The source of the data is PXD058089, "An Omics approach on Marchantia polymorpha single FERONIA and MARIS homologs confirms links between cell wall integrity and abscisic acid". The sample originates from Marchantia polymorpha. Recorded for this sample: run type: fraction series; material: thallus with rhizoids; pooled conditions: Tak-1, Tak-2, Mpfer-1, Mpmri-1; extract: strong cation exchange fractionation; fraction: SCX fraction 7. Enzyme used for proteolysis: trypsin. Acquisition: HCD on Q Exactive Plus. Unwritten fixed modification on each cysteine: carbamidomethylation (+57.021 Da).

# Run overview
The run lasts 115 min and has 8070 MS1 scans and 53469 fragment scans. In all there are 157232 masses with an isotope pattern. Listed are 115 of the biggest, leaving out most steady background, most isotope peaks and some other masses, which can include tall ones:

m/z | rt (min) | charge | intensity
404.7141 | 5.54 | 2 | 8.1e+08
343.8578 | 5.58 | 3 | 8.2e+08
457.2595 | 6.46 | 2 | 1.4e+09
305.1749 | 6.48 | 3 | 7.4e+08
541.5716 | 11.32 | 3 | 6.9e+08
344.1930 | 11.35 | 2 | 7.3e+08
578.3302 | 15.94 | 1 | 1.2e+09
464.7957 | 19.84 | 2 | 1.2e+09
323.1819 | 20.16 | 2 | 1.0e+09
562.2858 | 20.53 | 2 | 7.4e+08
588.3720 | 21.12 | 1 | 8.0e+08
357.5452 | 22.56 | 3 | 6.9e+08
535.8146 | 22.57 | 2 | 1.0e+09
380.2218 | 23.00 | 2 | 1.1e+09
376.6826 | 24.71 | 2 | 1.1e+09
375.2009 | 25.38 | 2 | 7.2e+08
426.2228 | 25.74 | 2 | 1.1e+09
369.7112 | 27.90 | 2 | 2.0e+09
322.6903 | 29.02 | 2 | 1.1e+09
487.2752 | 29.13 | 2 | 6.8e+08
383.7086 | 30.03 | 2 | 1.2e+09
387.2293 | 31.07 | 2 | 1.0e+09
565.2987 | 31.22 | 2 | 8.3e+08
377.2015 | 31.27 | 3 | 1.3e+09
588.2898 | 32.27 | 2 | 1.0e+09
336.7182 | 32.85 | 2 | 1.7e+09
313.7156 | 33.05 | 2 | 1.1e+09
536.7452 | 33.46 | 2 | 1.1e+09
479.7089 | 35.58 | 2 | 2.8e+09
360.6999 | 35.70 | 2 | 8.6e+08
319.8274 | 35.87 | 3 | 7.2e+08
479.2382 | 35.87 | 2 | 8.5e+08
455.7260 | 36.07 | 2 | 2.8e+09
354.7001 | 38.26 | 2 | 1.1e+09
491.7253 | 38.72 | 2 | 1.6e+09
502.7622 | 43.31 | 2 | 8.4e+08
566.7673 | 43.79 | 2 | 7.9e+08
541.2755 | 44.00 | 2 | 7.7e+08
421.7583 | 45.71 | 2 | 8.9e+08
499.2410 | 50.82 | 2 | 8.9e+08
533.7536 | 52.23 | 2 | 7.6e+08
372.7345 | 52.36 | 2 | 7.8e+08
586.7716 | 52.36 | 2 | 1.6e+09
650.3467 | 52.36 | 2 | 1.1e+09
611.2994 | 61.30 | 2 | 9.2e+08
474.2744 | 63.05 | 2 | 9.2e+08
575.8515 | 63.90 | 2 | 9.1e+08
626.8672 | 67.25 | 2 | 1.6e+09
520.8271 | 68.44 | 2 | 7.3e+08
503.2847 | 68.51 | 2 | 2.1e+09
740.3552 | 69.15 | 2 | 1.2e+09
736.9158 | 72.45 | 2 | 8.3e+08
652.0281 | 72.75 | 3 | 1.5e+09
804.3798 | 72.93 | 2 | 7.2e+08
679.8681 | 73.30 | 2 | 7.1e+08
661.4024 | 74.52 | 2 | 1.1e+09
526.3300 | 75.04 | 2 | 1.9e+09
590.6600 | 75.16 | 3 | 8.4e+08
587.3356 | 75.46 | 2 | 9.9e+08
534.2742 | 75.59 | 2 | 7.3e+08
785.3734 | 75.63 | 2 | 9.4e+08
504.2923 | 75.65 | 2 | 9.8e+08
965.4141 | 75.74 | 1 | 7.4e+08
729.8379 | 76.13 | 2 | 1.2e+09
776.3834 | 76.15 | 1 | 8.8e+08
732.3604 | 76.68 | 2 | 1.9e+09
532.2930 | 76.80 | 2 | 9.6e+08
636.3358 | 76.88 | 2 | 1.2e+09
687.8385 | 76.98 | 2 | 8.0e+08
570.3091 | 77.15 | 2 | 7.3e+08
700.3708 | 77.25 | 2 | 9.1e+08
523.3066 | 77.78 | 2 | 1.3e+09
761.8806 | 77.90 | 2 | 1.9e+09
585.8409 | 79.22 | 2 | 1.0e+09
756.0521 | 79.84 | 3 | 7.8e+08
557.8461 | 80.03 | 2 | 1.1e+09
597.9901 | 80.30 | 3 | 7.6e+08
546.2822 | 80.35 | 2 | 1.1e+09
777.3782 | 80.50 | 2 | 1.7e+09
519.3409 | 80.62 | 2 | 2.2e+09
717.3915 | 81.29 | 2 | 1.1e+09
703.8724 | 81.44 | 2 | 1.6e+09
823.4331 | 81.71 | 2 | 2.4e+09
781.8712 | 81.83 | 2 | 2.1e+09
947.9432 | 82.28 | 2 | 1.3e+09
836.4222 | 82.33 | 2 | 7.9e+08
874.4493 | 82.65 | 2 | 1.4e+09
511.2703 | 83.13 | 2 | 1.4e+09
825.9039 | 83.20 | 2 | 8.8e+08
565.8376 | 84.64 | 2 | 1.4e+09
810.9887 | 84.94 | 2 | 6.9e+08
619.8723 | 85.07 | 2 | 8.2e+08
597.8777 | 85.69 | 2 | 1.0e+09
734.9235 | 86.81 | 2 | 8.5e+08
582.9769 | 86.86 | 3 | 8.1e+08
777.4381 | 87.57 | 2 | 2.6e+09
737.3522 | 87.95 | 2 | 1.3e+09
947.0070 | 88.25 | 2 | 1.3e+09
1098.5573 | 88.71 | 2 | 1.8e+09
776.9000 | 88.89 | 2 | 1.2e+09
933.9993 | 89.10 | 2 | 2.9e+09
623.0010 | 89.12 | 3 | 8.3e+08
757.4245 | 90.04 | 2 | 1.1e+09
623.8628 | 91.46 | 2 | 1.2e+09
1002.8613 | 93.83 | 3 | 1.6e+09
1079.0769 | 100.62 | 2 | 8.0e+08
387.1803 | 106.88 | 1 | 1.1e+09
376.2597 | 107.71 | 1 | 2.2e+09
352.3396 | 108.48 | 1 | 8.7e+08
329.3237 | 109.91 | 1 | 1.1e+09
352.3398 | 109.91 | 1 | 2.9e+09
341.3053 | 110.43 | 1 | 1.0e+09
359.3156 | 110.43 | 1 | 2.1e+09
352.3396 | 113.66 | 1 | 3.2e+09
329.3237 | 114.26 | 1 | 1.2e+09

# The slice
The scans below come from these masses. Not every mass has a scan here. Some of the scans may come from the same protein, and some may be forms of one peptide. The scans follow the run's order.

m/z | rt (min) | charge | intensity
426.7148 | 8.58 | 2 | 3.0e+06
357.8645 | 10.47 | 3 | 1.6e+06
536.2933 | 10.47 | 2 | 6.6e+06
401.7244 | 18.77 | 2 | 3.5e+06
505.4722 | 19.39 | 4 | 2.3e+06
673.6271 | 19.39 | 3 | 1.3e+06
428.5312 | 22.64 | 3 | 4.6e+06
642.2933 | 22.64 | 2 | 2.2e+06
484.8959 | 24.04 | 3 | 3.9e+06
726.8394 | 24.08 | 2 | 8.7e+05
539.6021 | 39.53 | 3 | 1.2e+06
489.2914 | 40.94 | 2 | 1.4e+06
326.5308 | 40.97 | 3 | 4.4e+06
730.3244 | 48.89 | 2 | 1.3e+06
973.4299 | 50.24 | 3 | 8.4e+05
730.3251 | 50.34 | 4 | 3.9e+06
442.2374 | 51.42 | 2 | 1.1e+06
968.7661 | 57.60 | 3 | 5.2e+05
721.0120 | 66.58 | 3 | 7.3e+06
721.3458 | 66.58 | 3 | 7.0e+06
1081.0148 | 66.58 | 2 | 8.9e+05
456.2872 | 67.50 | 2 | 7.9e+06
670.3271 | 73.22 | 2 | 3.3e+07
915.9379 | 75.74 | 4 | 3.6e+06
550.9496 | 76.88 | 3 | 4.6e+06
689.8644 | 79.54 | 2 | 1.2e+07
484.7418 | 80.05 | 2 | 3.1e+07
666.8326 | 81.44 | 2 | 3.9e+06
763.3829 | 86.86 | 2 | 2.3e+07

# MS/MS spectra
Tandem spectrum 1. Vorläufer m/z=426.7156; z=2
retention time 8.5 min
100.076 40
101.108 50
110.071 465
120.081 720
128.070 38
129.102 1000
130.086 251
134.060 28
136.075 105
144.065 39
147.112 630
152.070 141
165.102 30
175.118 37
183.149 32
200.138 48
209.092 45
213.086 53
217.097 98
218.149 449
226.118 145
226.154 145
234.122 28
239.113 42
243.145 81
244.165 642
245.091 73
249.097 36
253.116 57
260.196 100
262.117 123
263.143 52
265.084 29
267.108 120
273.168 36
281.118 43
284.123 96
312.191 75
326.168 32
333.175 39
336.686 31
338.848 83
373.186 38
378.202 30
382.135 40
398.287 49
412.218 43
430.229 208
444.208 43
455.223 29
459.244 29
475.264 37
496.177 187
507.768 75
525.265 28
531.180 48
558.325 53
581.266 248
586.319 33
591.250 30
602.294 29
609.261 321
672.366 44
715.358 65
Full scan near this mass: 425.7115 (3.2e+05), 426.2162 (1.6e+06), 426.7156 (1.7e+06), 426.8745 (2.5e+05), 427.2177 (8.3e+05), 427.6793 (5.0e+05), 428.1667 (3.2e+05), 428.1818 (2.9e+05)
Assigned peaks:
y1 147.112
y2 244.165
y6 586.319
y7 715.358
b2 267.108
b3 382.135
b5 496.177
b6 609.261
y1-18 129.102
y1-17 130.086
y2-18 226.154
b2-18 249.097
b6-18 591.250
a2 239.113
a6 581.266
imm(K) 101.108
imm(H) 110.071
First choice: HEDGGIPK [99%]
From: Uncharacterized protein (AXG93_107s1260, A0A176WJA8)

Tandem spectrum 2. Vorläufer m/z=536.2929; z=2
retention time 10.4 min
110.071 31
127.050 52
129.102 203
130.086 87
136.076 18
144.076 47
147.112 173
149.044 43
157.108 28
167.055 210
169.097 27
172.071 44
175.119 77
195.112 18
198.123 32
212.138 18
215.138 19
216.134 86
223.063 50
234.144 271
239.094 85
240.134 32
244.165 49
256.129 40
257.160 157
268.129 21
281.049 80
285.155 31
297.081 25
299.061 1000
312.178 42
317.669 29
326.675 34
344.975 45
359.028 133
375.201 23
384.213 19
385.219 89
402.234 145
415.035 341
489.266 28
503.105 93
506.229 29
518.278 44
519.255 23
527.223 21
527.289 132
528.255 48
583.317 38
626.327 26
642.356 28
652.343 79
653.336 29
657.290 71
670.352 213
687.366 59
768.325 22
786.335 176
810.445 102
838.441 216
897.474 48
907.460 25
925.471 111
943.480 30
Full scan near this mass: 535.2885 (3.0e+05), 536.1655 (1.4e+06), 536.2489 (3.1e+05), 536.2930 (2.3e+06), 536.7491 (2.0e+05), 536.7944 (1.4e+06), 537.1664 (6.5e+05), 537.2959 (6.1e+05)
Assigned peaks:
y1 147.112
y2 234.144
y4 402.234
y5 489.266
y7 687.366
b3 385.219
b5 583.317
b6 670.352
b8 838.441
b9 925.471
y1-18 129.102
y1-17 130.086
y2-18 216.134
y9-18 897.474
b6-18 652.343
b6-18^2 326.675
b7-18^2 375.201
b9-18 907.460
a6 642.356
a8 810.445
precursor-18^2 527.289
int SPA 256.129
First choice: RVEPTSPASK [99%]
From: PDZ domain-containing protein (Mp_3g23130, A0AAF6B3V1)

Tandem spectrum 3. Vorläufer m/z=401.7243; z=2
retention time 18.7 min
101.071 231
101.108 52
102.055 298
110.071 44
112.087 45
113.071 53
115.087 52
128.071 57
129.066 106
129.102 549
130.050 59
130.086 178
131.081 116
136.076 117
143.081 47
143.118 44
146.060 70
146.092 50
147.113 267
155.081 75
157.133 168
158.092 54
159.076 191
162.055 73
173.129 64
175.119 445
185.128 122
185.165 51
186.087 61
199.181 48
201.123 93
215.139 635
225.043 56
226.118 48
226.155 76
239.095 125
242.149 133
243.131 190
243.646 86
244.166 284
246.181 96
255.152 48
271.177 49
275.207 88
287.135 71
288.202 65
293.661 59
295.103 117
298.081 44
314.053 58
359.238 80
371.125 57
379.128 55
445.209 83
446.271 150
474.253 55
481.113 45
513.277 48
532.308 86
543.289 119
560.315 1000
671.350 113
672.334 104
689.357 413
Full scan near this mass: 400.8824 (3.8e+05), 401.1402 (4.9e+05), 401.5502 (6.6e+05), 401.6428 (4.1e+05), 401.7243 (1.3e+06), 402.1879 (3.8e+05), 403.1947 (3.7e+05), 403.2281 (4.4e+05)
Assigned peaks:
y1 175.119
y2 288.202
y3 359.238
y4 446.271
y5 560.315
y6 689.357
b2 243.131
y1-17 158.092
y2-17 271.177
y5-17 543.289
y6-18 671.350
y6-17 672.334
a2 215.139
imm(E) 102.055
imm(R-17) 112.087
First choice: LENSALR [98%]
From: PDZ domain-containing protein (Mp_3g23130, A0AAF6B3V1)

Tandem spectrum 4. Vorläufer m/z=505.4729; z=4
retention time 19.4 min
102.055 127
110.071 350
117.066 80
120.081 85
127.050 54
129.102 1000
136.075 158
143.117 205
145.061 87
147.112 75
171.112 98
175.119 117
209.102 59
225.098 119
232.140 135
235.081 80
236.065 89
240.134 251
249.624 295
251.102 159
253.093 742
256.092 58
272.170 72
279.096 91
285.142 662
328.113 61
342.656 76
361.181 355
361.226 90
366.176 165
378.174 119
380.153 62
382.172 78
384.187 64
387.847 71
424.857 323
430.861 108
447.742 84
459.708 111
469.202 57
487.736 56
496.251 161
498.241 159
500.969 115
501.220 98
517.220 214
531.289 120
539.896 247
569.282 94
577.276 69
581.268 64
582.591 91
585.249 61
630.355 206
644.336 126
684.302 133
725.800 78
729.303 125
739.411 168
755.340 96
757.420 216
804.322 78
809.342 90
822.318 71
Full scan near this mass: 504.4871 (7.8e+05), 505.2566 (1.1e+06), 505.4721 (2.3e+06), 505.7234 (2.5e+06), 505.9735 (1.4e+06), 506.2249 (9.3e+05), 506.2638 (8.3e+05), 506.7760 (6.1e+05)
Assigned peaks:
y1 175.119
y2 232.140
y3 361.181
y4 498.241
y4^2 249.624
y5 569.282
y5^2 285.142
y6 684.302
y6^2 342.656
y7 755.340
y7^2 378.174
y8^2 459.708
y9^2 517.220
y10^2 581.268
y10^3 387.847
y11^3 430.861
y12^3 469.202
y14^2 809.342
y14^3 539.896
y15^3 582.591
b2 145.061
b7 729.303
b13^2 725.800
b2-18 127.050
b3-18 256.092
b4-18 384.187
a2 117.066
precursor-18^4 500.969
precursor-17^4 501.220
int AH 209.102
int DY-28 251.102
int DY 279.096
int PDD 328.113
int PDDEK 585.249
imm(E) 102.055
imm(H) 110.071
imm(Y) 136.075
First choice: GSEKPDDEKDYADAHEGR [99%]
From: Uncharacterized protein (Mp_7g08290, A0AAF6BXD1)

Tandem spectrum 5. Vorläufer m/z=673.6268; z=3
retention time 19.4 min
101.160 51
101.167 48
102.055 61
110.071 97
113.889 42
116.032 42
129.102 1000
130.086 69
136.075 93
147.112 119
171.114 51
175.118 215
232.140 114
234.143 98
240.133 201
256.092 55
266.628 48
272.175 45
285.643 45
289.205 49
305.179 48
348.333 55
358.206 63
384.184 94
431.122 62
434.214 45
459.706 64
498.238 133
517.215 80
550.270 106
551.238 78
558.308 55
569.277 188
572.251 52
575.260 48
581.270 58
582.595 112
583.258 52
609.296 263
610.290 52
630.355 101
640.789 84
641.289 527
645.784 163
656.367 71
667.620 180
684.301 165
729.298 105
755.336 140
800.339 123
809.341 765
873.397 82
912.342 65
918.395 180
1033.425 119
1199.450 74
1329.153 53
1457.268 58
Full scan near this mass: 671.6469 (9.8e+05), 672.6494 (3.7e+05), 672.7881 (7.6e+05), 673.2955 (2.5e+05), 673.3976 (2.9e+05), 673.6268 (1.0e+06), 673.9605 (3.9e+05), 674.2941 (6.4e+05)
The same neutral mass as scan 4, at another charge and at about the same time. Shared peaks include that scan's y5, y6, y7, y8^2, y9^2, y10^2, y14^2 and y15^3.
Assigned peaks:
y1 175.118
y2 232.140
y4 498.238
y5 569.277
y6 684.301
y7 755.336
y8 918.395
y8^2 459.706
y9 1033.425
y9^2 517.215
y10^2 581.270
y11^2 645.784
y14^2 809.341
y15^2 873.397
y15^3 582.595
b7 729.298
b10^2 551.238
y10-18^2 572.251
y14-18^2 800.339
b3-18 256.092
b4-18 384.184
precursor-18^3 667.620
imm(E) 102.055
imm(H) 110.071
imm(Y) 136.075
First choice: GSEKPDDEKDYADAHEGR [99%]
From: Uncharacterized protein (Mp_7g08290, A0AAF6BXD1)

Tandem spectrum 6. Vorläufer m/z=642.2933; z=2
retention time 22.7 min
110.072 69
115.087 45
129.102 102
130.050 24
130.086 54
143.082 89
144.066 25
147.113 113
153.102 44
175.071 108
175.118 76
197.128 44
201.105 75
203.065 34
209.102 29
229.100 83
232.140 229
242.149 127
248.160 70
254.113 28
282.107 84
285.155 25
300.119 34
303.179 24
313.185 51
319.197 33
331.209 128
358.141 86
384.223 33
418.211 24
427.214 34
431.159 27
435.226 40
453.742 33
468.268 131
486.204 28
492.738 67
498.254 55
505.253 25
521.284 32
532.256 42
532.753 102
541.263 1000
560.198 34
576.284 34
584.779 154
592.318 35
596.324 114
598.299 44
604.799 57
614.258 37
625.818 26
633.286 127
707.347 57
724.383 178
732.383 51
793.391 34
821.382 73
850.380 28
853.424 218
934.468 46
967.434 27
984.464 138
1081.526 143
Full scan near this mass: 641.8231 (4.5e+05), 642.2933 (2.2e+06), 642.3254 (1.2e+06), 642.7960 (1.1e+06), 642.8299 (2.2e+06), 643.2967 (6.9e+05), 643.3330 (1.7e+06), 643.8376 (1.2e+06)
Assigned peaks:
y1 175.118
y2 232.140
y3 331.209
y4 468.268
y5 596.324
y6 724.383
y7 853.424
y7^2 427.214
y8 984.464
y8^2 492.738
y9 1081.526
y9^2 541.263
y10^2 584.779
b2 203.065
b3 300.119
b4 431.159
b5 560.198
y7-18^2 418.211
y8-17 967.434
y9-18^2 532.256
y9-17^2 532.753
b3-18 282.107
a2 175.071
precursor-18^2 633.286
int PM-28 201.105
int PM 229.100
int PME 358.141
int PMEQ 486.204
int PMEQQ 614.258
imm(H) 110.072
First choice: DSPMEQQHVGR [99%]
From: Dehydrin (Mp_6g15610, A0AAF6BSE8)

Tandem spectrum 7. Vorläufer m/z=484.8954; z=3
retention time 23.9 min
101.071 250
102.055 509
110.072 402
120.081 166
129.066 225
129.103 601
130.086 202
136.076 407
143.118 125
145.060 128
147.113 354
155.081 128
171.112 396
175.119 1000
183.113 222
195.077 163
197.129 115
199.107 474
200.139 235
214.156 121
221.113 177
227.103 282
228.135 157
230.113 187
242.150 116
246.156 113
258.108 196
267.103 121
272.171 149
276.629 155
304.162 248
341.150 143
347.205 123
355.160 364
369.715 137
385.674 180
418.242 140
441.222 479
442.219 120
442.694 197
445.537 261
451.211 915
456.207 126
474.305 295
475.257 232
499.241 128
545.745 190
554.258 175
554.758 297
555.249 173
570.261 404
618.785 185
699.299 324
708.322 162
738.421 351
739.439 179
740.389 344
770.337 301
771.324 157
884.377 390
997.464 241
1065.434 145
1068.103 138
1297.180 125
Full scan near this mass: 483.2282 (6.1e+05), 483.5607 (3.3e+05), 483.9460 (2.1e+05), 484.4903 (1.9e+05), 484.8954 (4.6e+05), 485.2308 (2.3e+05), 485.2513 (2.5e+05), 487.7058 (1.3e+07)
Assigned peaks:
y1 175.119
y2 304.162
y3 441.222
y3^2 221.113
y4 570.261
y5 699.299
y6 770.337
y6^2 385.674
y7 884.377
y7^2 442.694
y8 997.464
y8^2 499.241
y11^3 451.211
b2 199.107
b4 456.207
y4-18^2 276.629
y5-18^2 341.150
y9-18^2 554.258
y9-17^2 554.758
y10-18^2 618.785
a2 171.112
int PEQ 355.160
imm(Q) 101.071
imm(E) 102.055
imm(H) 110.072
First choice: TPEQINAEEHER [99%]
From: Uncharacterized protein (AXG93_107s1260, A0A176WJA8)

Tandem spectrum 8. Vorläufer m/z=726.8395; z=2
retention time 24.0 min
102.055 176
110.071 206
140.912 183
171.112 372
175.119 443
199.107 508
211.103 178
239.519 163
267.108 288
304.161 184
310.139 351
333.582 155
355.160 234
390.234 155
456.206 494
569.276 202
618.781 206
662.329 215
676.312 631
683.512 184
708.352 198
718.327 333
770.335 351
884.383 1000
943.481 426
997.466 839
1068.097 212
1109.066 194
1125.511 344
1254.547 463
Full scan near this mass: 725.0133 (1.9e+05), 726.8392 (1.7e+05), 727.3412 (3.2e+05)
The same neutral mass as scan 7, at another charge and at about the same time. The peaks in common include scan 7's b2, b4, y1, y2, y6, y7 and y8.
Assigned peaks:
y1 175.119
y2 304.161
y6 770.335
y7 884.383
y8 997.466
y9 1125.511
y10 1254.547
y11^2 676.312
b2 199.107
b4 456.206
y10-18^2 618.781
b3-18 310.139
a2 171.112
precursor-17^2 718.327
int EH 267.108
int PEQ 355.160
imm(E) 102.055
imm(H) 110.071
First choice: TPEQINAEEHER [99%]
From: Uncharacterized protein (AXG93_107s1260, A0A176WJA8)

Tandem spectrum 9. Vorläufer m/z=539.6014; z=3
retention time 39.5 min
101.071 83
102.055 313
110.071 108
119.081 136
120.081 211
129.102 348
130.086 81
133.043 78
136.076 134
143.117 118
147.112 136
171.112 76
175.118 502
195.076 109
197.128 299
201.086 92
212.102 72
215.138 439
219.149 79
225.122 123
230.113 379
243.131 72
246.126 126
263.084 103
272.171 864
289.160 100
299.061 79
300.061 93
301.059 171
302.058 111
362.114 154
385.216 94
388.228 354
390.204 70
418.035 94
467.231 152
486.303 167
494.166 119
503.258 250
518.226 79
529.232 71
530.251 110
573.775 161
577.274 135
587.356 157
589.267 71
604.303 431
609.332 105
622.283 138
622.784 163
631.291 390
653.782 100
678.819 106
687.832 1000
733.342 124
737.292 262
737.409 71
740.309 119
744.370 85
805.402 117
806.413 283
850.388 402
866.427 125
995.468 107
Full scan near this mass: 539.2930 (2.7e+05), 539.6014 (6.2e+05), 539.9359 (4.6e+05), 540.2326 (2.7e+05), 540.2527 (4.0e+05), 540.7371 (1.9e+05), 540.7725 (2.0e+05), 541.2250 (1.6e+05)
Assigned peaks:
y1 175.118
y2 289.160
y3 388.228
y4 503.258
y5 604.303
y6 733.342
y9^2 573.775
y10^2 631.291
y11^2 687.832
y12^2 744.370
b2 243.131
y10-18^2 622.283
y10-17^2 622.784
y11-18^2 678.819
b2-18 225.122
b5-18 609.332
b7-18 866.427
b8-18 995.468
a1 102.055
a2 215.138
int LDR 385.216
int DRQE 529.232
imm(Q) 101.071
First choice: ELLDRQEETDVNR [99%]
From: Rieske domain-containing protein (Mp_6g13750, A0AAF6BRS0)

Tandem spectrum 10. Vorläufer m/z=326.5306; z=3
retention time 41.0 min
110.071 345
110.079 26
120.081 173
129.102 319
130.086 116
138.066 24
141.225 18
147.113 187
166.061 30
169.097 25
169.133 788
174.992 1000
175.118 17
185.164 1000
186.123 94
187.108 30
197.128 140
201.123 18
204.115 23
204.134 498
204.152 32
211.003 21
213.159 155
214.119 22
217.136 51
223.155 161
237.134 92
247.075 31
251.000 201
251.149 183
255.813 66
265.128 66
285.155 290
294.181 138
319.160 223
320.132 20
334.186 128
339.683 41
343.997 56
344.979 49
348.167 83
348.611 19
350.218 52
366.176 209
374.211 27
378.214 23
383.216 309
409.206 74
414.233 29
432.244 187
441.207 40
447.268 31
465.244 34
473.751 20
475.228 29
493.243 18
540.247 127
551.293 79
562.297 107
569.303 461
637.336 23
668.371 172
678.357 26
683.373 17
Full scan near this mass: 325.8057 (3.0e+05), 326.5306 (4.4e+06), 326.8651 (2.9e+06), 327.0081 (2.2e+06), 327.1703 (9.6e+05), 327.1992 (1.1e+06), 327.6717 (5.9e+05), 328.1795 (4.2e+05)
Assigned peaks:
y1 147.113
y2 204.134
y3 319.160
y4 432.244
y5 569.303
y5^2 285.155
y6 668.371
y7^2 383.216
y7^3 255.813
b2 213.159
y1-18 129.102
y1-17 130.086
y2-18 186.123
y2-17 187.108
y4-18 414.233
y5-18 551.293
y7-18^2 374.211
a2 185.164
int VP-28 169.133
int VP 197.128
int HI-28 223.155
int VH 237.134
int HI 251.149
int PVH 334.186
int VHI 350.218
int HID 366.176
int PVHI 447.268
int VHID 465.244
int PVHID 562.297
imm(H) 110.071
First choice: LVPVHIDGK [99%]
From: PDZ domain-containing protein (Mp_3g23130, A0AAF6B3V1)

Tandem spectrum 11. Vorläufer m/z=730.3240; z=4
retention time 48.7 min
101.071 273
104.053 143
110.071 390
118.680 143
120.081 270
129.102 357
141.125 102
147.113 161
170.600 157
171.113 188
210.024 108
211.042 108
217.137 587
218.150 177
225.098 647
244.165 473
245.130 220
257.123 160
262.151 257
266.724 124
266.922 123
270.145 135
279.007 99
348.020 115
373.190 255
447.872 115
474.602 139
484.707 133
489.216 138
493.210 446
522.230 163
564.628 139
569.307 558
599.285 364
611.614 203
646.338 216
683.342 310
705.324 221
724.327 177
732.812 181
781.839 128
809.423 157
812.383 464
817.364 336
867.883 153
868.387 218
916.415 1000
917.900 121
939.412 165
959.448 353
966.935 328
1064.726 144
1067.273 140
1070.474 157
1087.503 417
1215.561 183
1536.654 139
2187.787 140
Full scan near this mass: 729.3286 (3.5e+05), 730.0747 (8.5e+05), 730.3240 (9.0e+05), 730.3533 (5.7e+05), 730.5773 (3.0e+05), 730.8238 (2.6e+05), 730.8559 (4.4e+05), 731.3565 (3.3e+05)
Assigned peaks:
y1 147.113
y2 218.150
y8 939.412
y14^2 781.839
y15^2 817.364
y16^2 867.883
y17^2 916.415
y18^2 966.935
b2 225.098
b5 522.230
b7 724.327
b9^2 493.210
y1-18 129.102
int PTA 270.145
imm(Q) 101.071
imm(M) 104.053
imm(H) 110.071
imm(F) 120.081
y16^2 iso1 868.387
First choice: HSPAETTNM(+15.99)TPTAVDGNTHQEEGFMAK isolated at M+1 [90%]
From: Dehydrin (Mp_6g15610, A0AAF6BSE8)

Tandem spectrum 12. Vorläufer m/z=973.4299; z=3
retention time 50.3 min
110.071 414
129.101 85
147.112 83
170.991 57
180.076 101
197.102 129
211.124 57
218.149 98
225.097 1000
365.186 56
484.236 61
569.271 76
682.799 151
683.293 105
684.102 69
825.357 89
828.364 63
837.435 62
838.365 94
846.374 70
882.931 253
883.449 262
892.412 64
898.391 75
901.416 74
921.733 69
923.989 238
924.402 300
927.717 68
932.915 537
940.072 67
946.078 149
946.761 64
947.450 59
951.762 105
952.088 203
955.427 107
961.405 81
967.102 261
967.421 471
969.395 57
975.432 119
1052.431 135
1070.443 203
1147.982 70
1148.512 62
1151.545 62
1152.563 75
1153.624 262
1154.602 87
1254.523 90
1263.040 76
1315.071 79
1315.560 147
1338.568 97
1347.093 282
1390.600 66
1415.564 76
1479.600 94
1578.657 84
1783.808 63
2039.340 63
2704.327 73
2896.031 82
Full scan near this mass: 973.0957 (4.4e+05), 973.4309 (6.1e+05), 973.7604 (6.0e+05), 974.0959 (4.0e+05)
Assigned peaks:
y1 147.112
y2 218.149
y3 365.186
y5 569.271
y8 955.427
y12^2 682.799
y13 1479.600
y14 1578.657
y15^2 825.357
y17^2 924.402
y21^2 1147.982
y23^2 1263.040
y25^2 1347.093
y25^3 898.391
y26^2 1390.600
b2 225.097
b8 838.365
b9 969.395
b10 1070.443
y1-18 129.101
y17-64 1783.808
y17-64^2 892.412
y23-17^2 1254.523
y25-17^2 1338.568
b10-18 1052.431
a2 197.102
precursor-64^3 951.762
precursor-18^3 967.102
precursor-17^3 967.421
int PTAVD 484.236
imm(H) 110.071
First choice: HSPAETTNMTPTAVDGNTHQEEGFM(+15.99)AK isolated at M+1 [99%]
From: Dehydrin (Mp_6g15610, A0AAF6BSE8)

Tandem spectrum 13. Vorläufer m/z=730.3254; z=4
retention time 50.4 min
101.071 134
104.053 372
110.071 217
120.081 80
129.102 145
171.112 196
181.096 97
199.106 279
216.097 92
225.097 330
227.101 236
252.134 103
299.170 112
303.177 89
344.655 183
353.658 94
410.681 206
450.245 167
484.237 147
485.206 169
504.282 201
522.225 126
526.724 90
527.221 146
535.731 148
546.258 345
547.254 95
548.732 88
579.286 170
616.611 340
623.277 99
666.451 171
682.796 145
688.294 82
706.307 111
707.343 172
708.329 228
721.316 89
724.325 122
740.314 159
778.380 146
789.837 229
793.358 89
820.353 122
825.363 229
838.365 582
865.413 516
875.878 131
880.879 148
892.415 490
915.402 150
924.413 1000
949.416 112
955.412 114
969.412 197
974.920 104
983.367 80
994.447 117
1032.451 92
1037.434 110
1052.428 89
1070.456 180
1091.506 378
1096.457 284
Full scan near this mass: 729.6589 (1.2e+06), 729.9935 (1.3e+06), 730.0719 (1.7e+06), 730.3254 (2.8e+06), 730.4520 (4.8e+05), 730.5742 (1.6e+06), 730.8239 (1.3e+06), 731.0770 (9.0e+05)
Assigned peaks:
y8 955.412
y12^2 682.796
y13^2 740.314
y14^2 789.837
y15^2 825.363
y16^2 875.878
y17^2 924.413
y17^3 616.611
b2 225.097
b5 522.225
b6 623.277
b7 724.325
b8 838.365
b9 969.412
b9^2 485.206
b10 1070.456
b10^2 535.731
y1-18 129.102
y15-64^2 793.358
y17-64^2 892.415
y17-18^2 915.402
b7-18 706.307
b7-18^2 353.658
b8-18 820.353
b8-18^2 410.681
b10-18^2 526.724
b10-17^2 527.221
int AV 171.112
int TP-18 181.096
int TP 199.106
int TN 216.097
int PTAVD 484.237
imm(Q) 101.071
imm(M) 104.053
imm(H) 110.071
imm(F) 120.081
First choice: HSPAETTNMTPTAVDGNTHQEEGFM(+15.99)AK isolated at M+1 [98%]
From: Dehydrin (Mp_6g15610, A0AAF6BSE8)

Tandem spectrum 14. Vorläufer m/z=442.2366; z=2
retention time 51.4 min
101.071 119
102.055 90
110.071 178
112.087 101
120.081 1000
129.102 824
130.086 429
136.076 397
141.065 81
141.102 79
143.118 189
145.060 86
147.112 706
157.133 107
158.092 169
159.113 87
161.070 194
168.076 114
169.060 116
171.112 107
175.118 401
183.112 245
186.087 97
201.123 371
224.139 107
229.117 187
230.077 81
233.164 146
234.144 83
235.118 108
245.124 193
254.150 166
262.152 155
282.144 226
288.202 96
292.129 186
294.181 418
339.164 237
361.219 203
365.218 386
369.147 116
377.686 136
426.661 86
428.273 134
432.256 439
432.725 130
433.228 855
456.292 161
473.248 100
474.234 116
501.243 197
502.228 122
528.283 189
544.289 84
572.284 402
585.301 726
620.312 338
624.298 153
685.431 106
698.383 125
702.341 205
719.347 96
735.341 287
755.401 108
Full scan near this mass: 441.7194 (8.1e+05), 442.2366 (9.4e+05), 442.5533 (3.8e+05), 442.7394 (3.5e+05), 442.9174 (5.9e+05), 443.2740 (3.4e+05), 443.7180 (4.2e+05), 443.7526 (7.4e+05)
Assigned peaks:
y1 147.112
y2 294.181
y3 365.218
y4 528.283
y5 585.301
y6 698.383
y7 755.401
b2 186.087
y1-18 129.102
y1-17 130.086
b2-18 168.076
b2-17 169.060
b3-17 282.144
b4-17 339.164
b5-18 501.243
b5-17 502.228
b6-18 572.284
b7-18 719.347
a1 101.071
a2 158.092
precursor-18^2 433.228
int GL-28 143.118
int GL 171.112
int GYA 292.129
imm(F) 120.081
imm(Y) 136.076
First choice: QGLGYAFK [99%]
From: BTB domain-containing protein (AXG93_4537s1040, A0A176VRU3)

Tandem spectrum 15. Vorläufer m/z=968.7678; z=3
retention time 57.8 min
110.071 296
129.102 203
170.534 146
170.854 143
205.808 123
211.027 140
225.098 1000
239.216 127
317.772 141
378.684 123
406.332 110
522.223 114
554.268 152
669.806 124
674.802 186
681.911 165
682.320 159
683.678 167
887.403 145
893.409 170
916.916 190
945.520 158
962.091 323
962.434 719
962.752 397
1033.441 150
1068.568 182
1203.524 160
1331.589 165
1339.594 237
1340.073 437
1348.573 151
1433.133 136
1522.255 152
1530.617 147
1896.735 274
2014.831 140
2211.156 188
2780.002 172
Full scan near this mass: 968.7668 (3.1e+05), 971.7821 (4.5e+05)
Assigned peaks:
y6 682.320
y12 1348.573
y12^2 674.802
b2 225.098
b5 522.223
b13 1339.594
b23^2 1203.524
y1-18 129.102
y12-17 1331.589
precursor-17^3 962.091
imm(H) 110.071
precursor-17^3 iso1 962.434
First choice: HSPAETTNMTPTAVDGNTHQEEGFMAK isolated at M+3 [60%]
From: Dehydrin (Mp_6g15610, A0AAF6BSE8), if the peptide is right

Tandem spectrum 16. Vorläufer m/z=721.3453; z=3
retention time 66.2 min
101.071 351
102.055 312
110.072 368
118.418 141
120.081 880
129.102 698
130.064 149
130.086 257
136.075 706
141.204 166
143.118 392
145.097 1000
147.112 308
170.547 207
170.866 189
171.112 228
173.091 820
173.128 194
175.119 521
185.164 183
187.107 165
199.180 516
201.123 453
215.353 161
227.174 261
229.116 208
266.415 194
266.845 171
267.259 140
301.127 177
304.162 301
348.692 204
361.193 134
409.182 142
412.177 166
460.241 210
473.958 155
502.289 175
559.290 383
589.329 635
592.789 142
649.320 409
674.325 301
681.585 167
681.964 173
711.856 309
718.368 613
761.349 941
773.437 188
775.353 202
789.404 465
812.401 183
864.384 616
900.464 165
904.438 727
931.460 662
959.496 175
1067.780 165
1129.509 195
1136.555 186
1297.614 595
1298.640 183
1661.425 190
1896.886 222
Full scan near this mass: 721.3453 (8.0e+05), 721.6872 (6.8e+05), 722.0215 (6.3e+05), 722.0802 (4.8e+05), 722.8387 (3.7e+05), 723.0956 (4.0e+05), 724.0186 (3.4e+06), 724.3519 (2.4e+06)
Assigned peaks:
y1 175.119
y2 304.162
y4 502.289
y5 589.329
y6 718.368
y7 789.404
y8 904.438
y12 1297.614
y12^2 649.320
b2 173.091
b7 864.384
b10 1129.509
a2 145.097
imm(Q) 101.071
imm(E) 102.055
imm(H) 110.072
imm(Y) 136.075
First choice: TAEYVHYPPAQDAESVVER isolated at M+1 [99%]
From: Dehydrin (Mp_6g15610, A0AAF6BSE8)

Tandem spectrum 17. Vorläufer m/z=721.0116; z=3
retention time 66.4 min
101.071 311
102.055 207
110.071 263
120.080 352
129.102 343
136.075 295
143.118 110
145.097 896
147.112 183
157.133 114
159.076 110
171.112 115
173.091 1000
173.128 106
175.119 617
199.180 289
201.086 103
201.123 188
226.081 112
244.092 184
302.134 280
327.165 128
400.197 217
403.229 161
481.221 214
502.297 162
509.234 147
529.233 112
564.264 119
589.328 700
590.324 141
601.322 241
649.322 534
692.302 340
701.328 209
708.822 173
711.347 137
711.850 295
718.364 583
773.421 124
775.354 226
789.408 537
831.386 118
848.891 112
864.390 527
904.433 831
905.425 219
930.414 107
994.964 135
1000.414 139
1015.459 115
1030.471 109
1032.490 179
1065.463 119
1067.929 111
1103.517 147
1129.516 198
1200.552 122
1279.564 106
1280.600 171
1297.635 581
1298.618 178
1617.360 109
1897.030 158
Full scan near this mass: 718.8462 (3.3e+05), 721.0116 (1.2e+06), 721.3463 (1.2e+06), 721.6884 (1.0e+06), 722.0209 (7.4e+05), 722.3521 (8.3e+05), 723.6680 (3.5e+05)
Assigned peaks:
y1 175.119
y3 403.229
y4 502.297
y5 589.328
y6 718.364
y7 789.408
y8 904.433
y9 1032.490
y10 1103.517
y12 1297.635
y12^2 649.322
y17^2 994.964
b2 173.091
b3 302.134
b5 564.264
b6 701.328
b7 864.390
b8^2 481.221
b10 1129.516
y9-17 1015.459
y12-17 1280.600
a2 145.097
int AE 201.086
int QD 244.092
int YVH 400.197
int PPAQD 509.234
imm(Q) 101.071
imm(E) 102.055
imm(H) 110.071
imm(Y) 136.075
First choice: TAEYVHYPPAQDAESVVER [99%]
From: Dehydrin (Mp_6g15610, A0AAF6BSE8)

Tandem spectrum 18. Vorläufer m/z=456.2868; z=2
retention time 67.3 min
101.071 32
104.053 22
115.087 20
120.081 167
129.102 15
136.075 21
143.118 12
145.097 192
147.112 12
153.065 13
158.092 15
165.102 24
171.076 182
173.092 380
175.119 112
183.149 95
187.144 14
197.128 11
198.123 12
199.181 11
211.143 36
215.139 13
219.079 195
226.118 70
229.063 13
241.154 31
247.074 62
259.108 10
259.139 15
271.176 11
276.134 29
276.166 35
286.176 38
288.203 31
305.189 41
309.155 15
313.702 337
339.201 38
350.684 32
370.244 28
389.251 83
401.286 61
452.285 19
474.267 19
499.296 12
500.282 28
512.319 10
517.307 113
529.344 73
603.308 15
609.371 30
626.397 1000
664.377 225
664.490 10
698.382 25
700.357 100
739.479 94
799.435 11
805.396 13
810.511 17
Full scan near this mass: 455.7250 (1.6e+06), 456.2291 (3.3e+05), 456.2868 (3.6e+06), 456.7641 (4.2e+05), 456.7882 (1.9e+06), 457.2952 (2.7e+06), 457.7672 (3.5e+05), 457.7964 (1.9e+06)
Assigned peaks:
y1 175.119
y2 288.203
y3 401.286
y4 529.344
y5 626.397
y5^2 313.702
y6 739.479
y6^2 370.244
y7 810.511
b2 173.092
b3 286.176
y1-17 158.092
y2-17 271.176
y4-17 512.319
y5-17 609.371
y5-17^2 305.189
a2 145.097
int IP-28 183.149
int PQ-28 198.123
int IP 211.143
int PQ 226.118
int IPQ 339.201
int IPQI 452.285
imm(Q) 101.071
First choice: TAIPQILR [99%]
From: PDZ domain-containing protein (Mp_3g23130, A0AAF6B3V1)

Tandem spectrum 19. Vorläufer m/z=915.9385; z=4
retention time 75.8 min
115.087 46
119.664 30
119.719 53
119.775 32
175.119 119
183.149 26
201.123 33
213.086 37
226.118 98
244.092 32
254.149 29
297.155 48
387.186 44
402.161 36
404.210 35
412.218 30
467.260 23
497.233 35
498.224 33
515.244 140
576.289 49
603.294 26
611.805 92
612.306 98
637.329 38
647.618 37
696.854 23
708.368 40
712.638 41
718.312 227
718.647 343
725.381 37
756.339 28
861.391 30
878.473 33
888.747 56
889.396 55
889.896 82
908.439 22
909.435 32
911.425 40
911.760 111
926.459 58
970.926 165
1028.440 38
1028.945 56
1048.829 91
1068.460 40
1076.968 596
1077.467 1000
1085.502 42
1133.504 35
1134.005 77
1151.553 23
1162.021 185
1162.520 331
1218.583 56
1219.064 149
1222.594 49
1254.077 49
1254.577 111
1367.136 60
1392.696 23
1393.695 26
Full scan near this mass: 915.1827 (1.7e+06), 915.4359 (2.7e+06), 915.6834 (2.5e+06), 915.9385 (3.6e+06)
Assigned peaks:
y1 175.119
y17^2 889.396
y18^2 970.926
y18^3 647.618
y19^2 1028.440
y20^2 1076.968
y20^3 718.312
y21^2 1133.504
y22^2 1162.021
y24^2 1254.077
y26^3 911.425
b2 201.123
b4 387.186
b5 515.244
b6 612.306
b7 725.381
b9 926.459
b11 1151.553
b12 1222.594
b14 1392.696
y20-17^2 1068.460
b3-18 254.149
b5-18 497.233
b5-17 498.224
b9-18 908.439
b9-17 909.435
int PD 213.086
int QP 226.118
int DQ 244.092
int PQA 297.155
int SADQ 402.161
int PLSN 412.218
int PQALG 467.260
int PLSNPQ 637.329
y20^3 iso1 718.647
y17^2 iso1 889.896
y26^3 iso1 911.760
y19^2 iso1 1028.945
y20^2 iso1 1077.467
y21^2 iso1 1134.005
y22^2 iso1 1162.520
y24^2 iso1 1254.577
b14 iso1 1393.695
First choice: LSADQPLSNPQALGLPDYGGNAGRPTESHYSSSDR isolated at M+3 [90%]
From: Dehydrin (Mp_6g15610, A0AAF6BSE8)

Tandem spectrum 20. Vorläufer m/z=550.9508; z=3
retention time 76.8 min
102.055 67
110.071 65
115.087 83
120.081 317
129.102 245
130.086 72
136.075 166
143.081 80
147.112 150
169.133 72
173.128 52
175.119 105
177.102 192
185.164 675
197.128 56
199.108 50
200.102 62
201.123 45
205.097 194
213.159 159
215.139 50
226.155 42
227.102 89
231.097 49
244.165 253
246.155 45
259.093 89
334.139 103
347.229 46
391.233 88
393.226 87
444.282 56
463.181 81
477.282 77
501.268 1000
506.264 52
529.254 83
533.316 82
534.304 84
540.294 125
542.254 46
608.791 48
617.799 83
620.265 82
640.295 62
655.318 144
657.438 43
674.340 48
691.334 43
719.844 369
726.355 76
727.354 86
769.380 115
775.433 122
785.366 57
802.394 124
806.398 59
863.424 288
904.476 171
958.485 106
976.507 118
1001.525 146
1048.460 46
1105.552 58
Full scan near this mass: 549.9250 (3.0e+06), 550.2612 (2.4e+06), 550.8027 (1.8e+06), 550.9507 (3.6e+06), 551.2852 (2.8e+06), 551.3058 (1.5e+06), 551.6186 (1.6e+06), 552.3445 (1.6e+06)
Assigned peaks:
y1 147.112
y2 244.165
y3 391.233
y4 506.264
y7 806.398
y8 863.424
y9 976.507
y10 1105.552
y11^2 617.799
y12^2 691.334
y13^2 719.844
y14^2 769.380
b2 213.159
y1-18 129.102
y1-17 130.086
y2-18 226.155
y11-18^2 608.791
a2 185.164
int GFE 334.139
int GFEE 463.181
imm(E) 102.055
imm(F) 120.081
First choice: IVGFEELGGKDDFPK [99%]
From: Thioredoxin domain-containing protein (MARPO_0077s0014, A0A2R6WLE3)
Another precursor seems to contribute: EDGKIDYTADFFAR (3+), giving y1 175.119, y2 246.155, y3 393.226, y4 540.294, y5 655.318, y6 726.355

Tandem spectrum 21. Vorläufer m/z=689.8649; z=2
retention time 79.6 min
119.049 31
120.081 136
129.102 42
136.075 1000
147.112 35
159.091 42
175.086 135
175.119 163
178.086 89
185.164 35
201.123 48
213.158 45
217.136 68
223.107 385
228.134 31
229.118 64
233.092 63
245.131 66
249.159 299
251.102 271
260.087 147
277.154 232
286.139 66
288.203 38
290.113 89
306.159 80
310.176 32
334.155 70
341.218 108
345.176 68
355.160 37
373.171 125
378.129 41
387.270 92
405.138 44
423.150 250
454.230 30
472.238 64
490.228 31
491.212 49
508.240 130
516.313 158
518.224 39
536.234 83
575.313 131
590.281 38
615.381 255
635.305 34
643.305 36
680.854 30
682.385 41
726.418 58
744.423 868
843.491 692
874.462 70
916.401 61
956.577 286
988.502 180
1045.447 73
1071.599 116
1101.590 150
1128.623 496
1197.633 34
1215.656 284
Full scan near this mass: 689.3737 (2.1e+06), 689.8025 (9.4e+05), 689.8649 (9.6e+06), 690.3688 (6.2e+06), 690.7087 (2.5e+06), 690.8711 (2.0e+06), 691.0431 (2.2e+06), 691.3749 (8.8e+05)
Assigned peaks:
y1 175.119
y2 288.203
y3 387.270
y4 516.313
y5 615.381
y6 744.423
y7 843.491
y8 956.577
y9 1071.599
y10 1128.623
y11 1215.656
b2 251.102
b4 423.150
b5 536.234
b6 635.305
y6-18 726.418
b2-18 233.092
b3-18 290.113
b4-18 405.138
b5-18 518.224
a2 223.107
a5 508.240
precursor-18^2 680.854
int LV-28 185.164
int DL-28 201.123
int LV 213.158
int DL 229.118
int SGD 260.087
int GDL 286.139
int SGDL 373.171
imm(Y) 136.075
First choice: YSGDLVEVEVLR [99%]
From: PDZ domain-containing protein (Mp_3g23130, A0AAF6B3V1)

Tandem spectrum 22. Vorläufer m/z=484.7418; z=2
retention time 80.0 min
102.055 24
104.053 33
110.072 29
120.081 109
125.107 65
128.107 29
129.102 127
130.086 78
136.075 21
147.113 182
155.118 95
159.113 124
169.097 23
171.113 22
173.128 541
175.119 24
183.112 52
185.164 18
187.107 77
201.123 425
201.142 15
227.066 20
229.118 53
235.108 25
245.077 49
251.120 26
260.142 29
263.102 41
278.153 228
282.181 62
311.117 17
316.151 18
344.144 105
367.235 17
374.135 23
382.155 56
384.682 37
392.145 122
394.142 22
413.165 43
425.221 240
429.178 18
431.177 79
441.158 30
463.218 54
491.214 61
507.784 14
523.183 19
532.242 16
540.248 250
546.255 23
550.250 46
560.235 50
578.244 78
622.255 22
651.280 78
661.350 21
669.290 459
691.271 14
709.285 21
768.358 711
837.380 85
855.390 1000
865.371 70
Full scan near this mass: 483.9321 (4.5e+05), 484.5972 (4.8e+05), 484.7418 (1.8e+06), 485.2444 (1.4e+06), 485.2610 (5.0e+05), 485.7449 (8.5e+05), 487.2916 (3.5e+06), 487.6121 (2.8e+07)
Assigned peaks:
y1 147.113
y2 278.153
y3 425.221
y4 540.248
y5 669.290
y6 768.358
y6^2 384.682
y7 855.390
b2 201.123
y1-18 129.102
y1-17 130.086
y2-18 260.142
y5-18 651.280
y7-18 837.380
b2-18 183.112
b3-18 282.181
a2 173.128
int SV-28 159.113
int SV-18 169.097
int SV 187.107
int ED-18 227.066
int VE 229.118
int DF-28 235.108
int ED 245.077
int DF 263.102
int SVE 316.151
int VED 344.144
int EDF-18 374.135
int EDF 392.145
int DFM 394.142
int SVED 431.177
int VEDF 491.214
int EDFM 523.183
imm(E) 102.055
imm(M) 104.053
imm(F) 120.081
First choice: LSVEDFMK [99%]
From: Homoserine dehydrogenase (Mp_6g10010, A0AAF6BQF7)

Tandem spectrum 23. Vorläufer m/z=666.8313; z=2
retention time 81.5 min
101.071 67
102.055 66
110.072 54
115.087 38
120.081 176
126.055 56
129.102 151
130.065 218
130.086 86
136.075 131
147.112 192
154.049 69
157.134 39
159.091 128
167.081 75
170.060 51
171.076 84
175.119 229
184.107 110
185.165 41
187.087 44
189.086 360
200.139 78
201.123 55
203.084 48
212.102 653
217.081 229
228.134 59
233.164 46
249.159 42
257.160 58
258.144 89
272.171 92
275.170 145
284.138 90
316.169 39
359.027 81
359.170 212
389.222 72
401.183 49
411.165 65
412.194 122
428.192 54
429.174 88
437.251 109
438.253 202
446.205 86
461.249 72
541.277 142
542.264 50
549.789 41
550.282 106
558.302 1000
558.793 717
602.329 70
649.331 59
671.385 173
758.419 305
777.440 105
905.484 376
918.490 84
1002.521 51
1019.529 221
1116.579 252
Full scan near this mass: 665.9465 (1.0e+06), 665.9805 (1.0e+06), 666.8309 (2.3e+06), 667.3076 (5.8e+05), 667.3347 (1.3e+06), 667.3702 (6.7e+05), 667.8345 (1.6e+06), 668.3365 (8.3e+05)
Assigned peaks:
y1 147.112
y2 275.170
y3 461.249
y4 558.302
y5 671.385
y6 758.419
y7 905.484
y8 1019.529
y9 1116.579
y9^2 558.793
b2 217.081
y1-18 129.102
y1-17 130.086
y2-18 257.160
y2-17 258.144
y4-17 541.277
y9-18^2 549.789
y9-17^2 550.282
a2 189.086
int PN-28 184.107
int SL 201.123
int PN 212.102
int PW 284.138
int PNF 359.170
int PWQ 412.194
int PNFS 446.205
imm(Q) 101.071
imm(E) 102.055
imm(F) 120.081
imm(W) 159.091
First choice: SEPNFSLPWQK [99%]
From: PDZ domain-containing protein (Mp_3g23130, A0AAF6B3V1)

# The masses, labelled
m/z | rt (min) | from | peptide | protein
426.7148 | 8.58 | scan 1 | HEDGGIPK | Uncharacterized protein (A0A176WJA8)
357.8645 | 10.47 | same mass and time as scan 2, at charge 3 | RVEPTSPASK | PDZ domain-containing protein (A0AAF6B3V1)
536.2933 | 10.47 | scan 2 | RVEPTSPASK | PDZ domain-containing protein (A0AAF6B3V1)
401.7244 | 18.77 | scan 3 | LENSALR | PDZ domain-containing protein (A0AAF6B3V1)
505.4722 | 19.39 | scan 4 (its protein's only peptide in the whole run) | GSEKPDDEKDYADAHEGR | Uncharacterized protein (A0AAF6BXD1) (rests on one peptide)
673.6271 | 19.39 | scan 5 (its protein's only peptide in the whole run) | GSEKPDDEKDYADAHEGR | Uncharacterized protein (A0AAF6BXD1) (rests on one peptide)
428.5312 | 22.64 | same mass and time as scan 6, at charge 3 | DSPMEQQHVGR | Dehydrin (A0AAF6BSE8)
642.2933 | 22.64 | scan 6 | DSPMEQQHVGR | Dehydrin (A0AAF6BSE8)
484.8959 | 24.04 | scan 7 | TPEQINAEEHER | Uncharacterized protein (A0A176WJA8)
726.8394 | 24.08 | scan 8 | TPEQINAEEHER | Uncharacterized protein (A0A176WJA8)
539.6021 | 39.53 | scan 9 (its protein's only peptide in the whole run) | ELLDRQEETDVNR | Rieske domain-containing protein (A0AAF6BRS0) (rests on one peptide)
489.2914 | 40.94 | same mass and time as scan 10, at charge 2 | LVPVHIDGK | PDZ domain-containing protein (A0AAF6B3V1)
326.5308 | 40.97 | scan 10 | LVPVHIDGK | PDZ domain-containing protein (A0AAF6B3V1)
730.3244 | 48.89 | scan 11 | HSPAETTNM(+15.99)TPTAVDGNTHQEEGFMAK isolated at M+1 | Dehydrin (A0AAF6BSE8)
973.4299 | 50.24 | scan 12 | HSPAETTNMTPTAVDGNTHQEEGFM(+15.99)AK isolated at M+1 | Dehydrin (A0AAF6BSE8)
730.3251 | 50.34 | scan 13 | HSPAETTNMTPTAVDGNTHQEEGFM(+15.99)AK isolated at M+1 | Dehydrin (A0AAF6BSE8)
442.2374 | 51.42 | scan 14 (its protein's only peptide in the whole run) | QGLGYAFK | BTB domain-containing protein (A0A176VRU3) (rests on one peptide)
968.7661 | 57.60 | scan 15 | HSPAETTNMTPTAVDGNTHQEEGFMAK isolated at M+3 (uncertain) | Dehydrin (A0AAF6BSE8), if the peptide is right
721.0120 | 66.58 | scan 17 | TAEYVHYPPAQDAESVVER | Dehydrin (A0AAF6BSE8)
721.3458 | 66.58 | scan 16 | TAEYVHYPPAQDAESVVER isolated at M+1 | Dehydrin (A0AAF6BSE8)
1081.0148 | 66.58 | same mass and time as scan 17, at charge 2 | TAEYVHYPPAQDAESVVER | Dehydrin (A0AAF6BSE8)
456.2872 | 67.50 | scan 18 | TAIPQILR | PDZ domain-containing protein (A0AAF6B3V1)
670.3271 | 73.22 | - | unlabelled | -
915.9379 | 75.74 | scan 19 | LSADQPLSNPQALGLPDYGGNAGRPTESHYSSSDR isolated at M+3 | Dehydrin (A0AAF6BSE8)
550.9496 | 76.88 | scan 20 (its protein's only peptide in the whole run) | IVGFEELGGKDDFPK | Thioredoxin domain-containing protein (A0A2R6WLE3) (rests on one peptide)
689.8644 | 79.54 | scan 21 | YSGDLVEVEVLR | PDZ domain-containing protein (A0AAF6B3V1)
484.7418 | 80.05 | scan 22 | LSVEDFMK | Homoserine dehydrogenase (A0AAF6BQF7)
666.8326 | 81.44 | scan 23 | SEPNFSLPWQK | PDZ domain-containing protein (A0AAF6B3V1)
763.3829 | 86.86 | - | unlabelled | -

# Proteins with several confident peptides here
- Scans 1, 7 and 8: 2 peptides of Uncharacterized protein (AXG93_107s1260, A0A176WJA8). These scans cover residues 197-216 of its 258 residues.
- Scans 2, 3, 10, 18, 21 and 23: 6 peptides of PDZ domain-containing protein (Mp_3g23130, A0AAF6B3V1). These scans cover residues 183-193, 387-393, 409-418, 458-469, 486-494 and 614-621 of its 638 residues.
- Scans 6, 11, 12, 13, 16, 17 and 19: 4 peptides of Dehydrin (Mp_6g15610, A0AAF6BSE8). These scans cover residues 37-47, 62-80, 105-139 and 420-446 of its 505 residues. Scan 15 may belong here too.